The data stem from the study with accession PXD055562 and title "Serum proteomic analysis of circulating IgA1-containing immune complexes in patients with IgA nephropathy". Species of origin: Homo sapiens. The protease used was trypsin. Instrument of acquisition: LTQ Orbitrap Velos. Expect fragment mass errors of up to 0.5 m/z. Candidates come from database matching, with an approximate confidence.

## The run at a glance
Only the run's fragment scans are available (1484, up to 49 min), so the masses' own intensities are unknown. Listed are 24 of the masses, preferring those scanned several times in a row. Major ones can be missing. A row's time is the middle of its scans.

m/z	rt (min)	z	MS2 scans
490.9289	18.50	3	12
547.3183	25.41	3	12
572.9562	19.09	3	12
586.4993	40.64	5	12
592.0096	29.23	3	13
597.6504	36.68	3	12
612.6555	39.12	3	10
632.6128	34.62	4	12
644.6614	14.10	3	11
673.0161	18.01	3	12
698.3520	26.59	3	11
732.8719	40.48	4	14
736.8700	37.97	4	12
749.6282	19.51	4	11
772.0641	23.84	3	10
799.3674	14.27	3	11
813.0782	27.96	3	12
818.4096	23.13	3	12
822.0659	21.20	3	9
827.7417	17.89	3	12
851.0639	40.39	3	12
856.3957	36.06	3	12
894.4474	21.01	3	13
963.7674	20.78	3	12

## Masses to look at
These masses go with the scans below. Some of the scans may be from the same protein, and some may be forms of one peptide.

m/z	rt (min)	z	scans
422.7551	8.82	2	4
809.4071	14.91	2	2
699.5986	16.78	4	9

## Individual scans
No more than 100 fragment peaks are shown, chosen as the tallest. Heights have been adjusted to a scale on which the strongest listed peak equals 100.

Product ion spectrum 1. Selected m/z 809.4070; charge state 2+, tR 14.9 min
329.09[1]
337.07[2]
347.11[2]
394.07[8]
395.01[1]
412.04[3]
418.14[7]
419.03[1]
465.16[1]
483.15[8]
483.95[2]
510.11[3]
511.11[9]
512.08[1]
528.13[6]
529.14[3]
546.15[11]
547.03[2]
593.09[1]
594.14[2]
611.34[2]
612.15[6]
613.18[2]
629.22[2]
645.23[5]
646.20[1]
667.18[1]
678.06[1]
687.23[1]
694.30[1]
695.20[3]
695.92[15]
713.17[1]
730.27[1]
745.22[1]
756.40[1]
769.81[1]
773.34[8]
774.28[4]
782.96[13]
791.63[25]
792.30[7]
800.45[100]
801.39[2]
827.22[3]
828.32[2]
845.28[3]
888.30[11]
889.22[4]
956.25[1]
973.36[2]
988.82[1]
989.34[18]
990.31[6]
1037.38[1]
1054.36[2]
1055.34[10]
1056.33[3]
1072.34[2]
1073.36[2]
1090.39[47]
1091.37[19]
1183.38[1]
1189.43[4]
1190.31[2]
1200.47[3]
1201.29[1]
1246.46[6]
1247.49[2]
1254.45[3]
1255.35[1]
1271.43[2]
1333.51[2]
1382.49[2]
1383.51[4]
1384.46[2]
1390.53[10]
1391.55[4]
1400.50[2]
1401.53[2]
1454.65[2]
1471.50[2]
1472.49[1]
Candidate: QVGSGVTTDQVQAEAK
Confidence: firm
Annotation: y3 at 347.11, b5-NH3 at 412.04, y4 at 418.14, y4 iso1 at 419.03, b6-H2O at 510.11, b6-NH3 at 511.11, b6-NH3 iso1 at 512.08, y5 at 546.15, y5 iso1 at 547.03, b7-NH3 at 612.15, b7-NH3 iso1 at 613.18, y6 at 645.23, y6 iso1 at 646.20, y14²⁺ at 695.92, b8 at 730.27, y7 at 773.34, y7 iso1 at 774.28, precursor-H2O²⁺ at 800.45, b9-H2O at 827.22, b9 at 845.28, y8 at 888.30, y8 iso1 at 889.22, b10 at 973.36, y9 at 989.34, y9 iso1 at 990.31, b11-H2O at 1054.36, b11-NH3 at 1055.34, b11-NH3 iso1 at 1056.33, y10 at 1090.39, y10 iso1 at 1091.37, y11 at 1189.43, y11 iso1 at 1190.31, b12 at 1200.47, b12 iso1 at 1201.29, y12 at 1246.46, y12 iso1 at 1247.49, b13-NH3 at 1254.45, b13-NH3 iso1 at 1255.35, y13 at 1333.51, b14-H2O at 1382.49, b14-NH3 at 1383.51, b14-NH3 iso1 at 1384.46, y14 at 1390.53, y14 iso1 at 1391.55, b14 at 1400.50, b14 iso1 at 1401.53, b15 at 1471.50, b15 iso1 at 1472.49

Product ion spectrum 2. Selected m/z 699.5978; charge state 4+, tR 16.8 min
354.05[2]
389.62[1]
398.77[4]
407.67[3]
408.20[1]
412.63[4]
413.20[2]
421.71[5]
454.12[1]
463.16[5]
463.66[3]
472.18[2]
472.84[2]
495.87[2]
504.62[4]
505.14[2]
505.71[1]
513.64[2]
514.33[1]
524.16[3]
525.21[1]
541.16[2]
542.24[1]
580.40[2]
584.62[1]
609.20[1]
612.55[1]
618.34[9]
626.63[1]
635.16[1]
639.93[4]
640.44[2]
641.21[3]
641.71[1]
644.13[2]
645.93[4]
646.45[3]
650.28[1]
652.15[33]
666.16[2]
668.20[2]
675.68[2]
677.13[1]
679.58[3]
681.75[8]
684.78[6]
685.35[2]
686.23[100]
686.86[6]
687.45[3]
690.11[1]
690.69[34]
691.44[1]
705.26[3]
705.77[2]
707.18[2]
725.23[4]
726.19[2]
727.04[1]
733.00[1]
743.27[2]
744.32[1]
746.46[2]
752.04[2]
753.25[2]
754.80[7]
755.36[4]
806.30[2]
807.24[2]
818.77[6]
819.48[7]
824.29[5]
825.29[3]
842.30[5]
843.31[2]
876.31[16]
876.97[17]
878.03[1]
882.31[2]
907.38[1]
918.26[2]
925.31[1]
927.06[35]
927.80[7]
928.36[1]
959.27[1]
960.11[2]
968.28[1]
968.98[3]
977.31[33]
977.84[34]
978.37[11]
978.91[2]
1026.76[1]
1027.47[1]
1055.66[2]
Candidate: EGKQVGSGVTTDQVQAEAKESGPTTYK
Confidence: firm
Annotation: y17³⁺ at 618.34, y18³⁺ at 652.15, b7 at 686.23, b8 at 743.27, b8 iso1 at 744.32, b9 at 842.30, b9 iso1 at 843.31, y16²⁺ at 876.31, y17²⁺ at 927.06, y18²⁺ at 977.84

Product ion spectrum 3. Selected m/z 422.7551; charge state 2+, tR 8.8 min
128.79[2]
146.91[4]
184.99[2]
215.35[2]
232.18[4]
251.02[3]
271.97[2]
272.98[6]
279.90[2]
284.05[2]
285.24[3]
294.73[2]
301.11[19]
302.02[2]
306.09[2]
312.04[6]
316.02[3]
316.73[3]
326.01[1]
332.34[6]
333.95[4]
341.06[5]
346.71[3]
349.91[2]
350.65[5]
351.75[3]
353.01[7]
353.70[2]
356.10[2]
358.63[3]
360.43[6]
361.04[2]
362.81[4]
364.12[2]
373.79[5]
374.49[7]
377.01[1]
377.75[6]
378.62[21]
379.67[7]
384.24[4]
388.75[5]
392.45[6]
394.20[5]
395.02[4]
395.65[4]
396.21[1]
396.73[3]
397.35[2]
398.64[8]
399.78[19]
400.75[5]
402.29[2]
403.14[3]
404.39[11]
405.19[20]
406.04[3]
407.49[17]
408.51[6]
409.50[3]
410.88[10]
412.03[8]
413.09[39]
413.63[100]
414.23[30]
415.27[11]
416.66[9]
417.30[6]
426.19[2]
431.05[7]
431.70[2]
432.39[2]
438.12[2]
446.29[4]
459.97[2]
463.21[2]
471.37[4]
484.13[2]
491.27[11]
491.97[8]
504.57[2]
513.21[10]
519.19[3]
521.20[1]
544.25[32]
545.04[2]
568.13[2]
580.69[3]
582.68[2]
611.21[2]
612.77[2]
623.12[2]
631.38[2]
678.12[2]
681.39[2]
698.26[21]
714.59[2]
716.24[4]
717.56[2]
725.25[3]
Candidate: YHLVGKK
Confidence: good
Annotation: y1 at 146.91, b2 at 301.11, precursor-H2O²⁺ at 413.63, b4 at 513.21, y5 at 544.25, b6 at 698.26

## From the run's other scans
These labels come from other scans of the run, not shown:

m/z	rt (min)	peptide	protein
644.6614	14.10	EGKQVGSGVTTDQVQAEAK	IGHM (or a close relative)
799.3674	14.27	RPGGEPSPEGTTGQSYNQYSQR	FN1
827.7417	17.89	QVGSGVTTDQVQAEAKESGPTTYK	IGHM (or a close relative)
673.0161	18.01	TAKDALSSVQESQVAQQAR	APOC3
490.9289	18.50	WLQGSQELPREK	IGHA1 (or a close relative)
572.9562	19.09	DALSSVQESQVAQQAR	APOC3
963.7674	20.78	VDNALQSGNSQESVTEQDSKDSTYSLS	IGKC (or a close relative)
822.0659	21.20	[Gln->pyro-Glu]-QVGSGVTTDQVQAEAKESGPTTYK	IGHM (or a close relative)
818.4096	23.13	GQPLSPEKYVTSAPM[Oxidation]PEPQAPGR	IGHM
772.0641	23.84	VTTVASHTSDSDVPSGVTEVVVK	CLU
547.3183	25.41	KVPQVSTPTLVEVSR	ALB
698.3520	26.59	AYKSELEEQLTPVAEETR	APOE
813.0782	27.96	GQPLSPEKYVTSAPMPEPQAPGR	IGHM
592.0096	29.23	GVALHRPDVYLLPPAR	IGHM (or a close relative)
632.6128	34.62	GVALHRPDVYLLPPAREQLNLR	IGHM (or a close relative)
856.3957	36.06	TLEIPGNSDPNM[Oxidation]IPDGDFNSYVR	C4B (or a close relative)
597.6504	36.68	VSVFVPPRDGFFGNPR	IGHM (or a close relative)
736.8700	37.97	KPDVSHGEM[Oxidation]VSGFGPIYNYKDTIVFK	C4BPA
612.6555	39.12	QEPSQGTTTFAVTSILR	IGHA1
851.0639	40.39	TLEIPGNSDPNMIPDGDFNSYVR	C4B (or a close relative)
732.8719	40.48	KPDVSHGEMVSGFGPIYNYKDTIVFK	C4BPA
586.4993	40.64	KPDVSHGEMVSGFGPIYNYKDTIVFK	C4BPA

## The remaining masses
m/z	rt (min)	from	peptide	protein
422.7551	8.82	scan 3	YHLVGKK	C4BPB
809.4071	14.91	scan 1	QVGSGVTTDQVQAEAK	IGHM (or a close relative)
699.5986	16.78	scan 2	EGKQVGSGVTTDQVQAEAKESGPTTYK	IGHM (or a close relative)
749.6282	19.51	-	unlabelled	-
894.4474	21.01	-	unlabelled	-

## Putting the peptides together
- Scans 1 and 2: 2 peptides of Immunoglobulin heavy constant mu (IGHM, P01871). These scans cover residues 151-177 of its 474 residues. Each could also come from a close relative.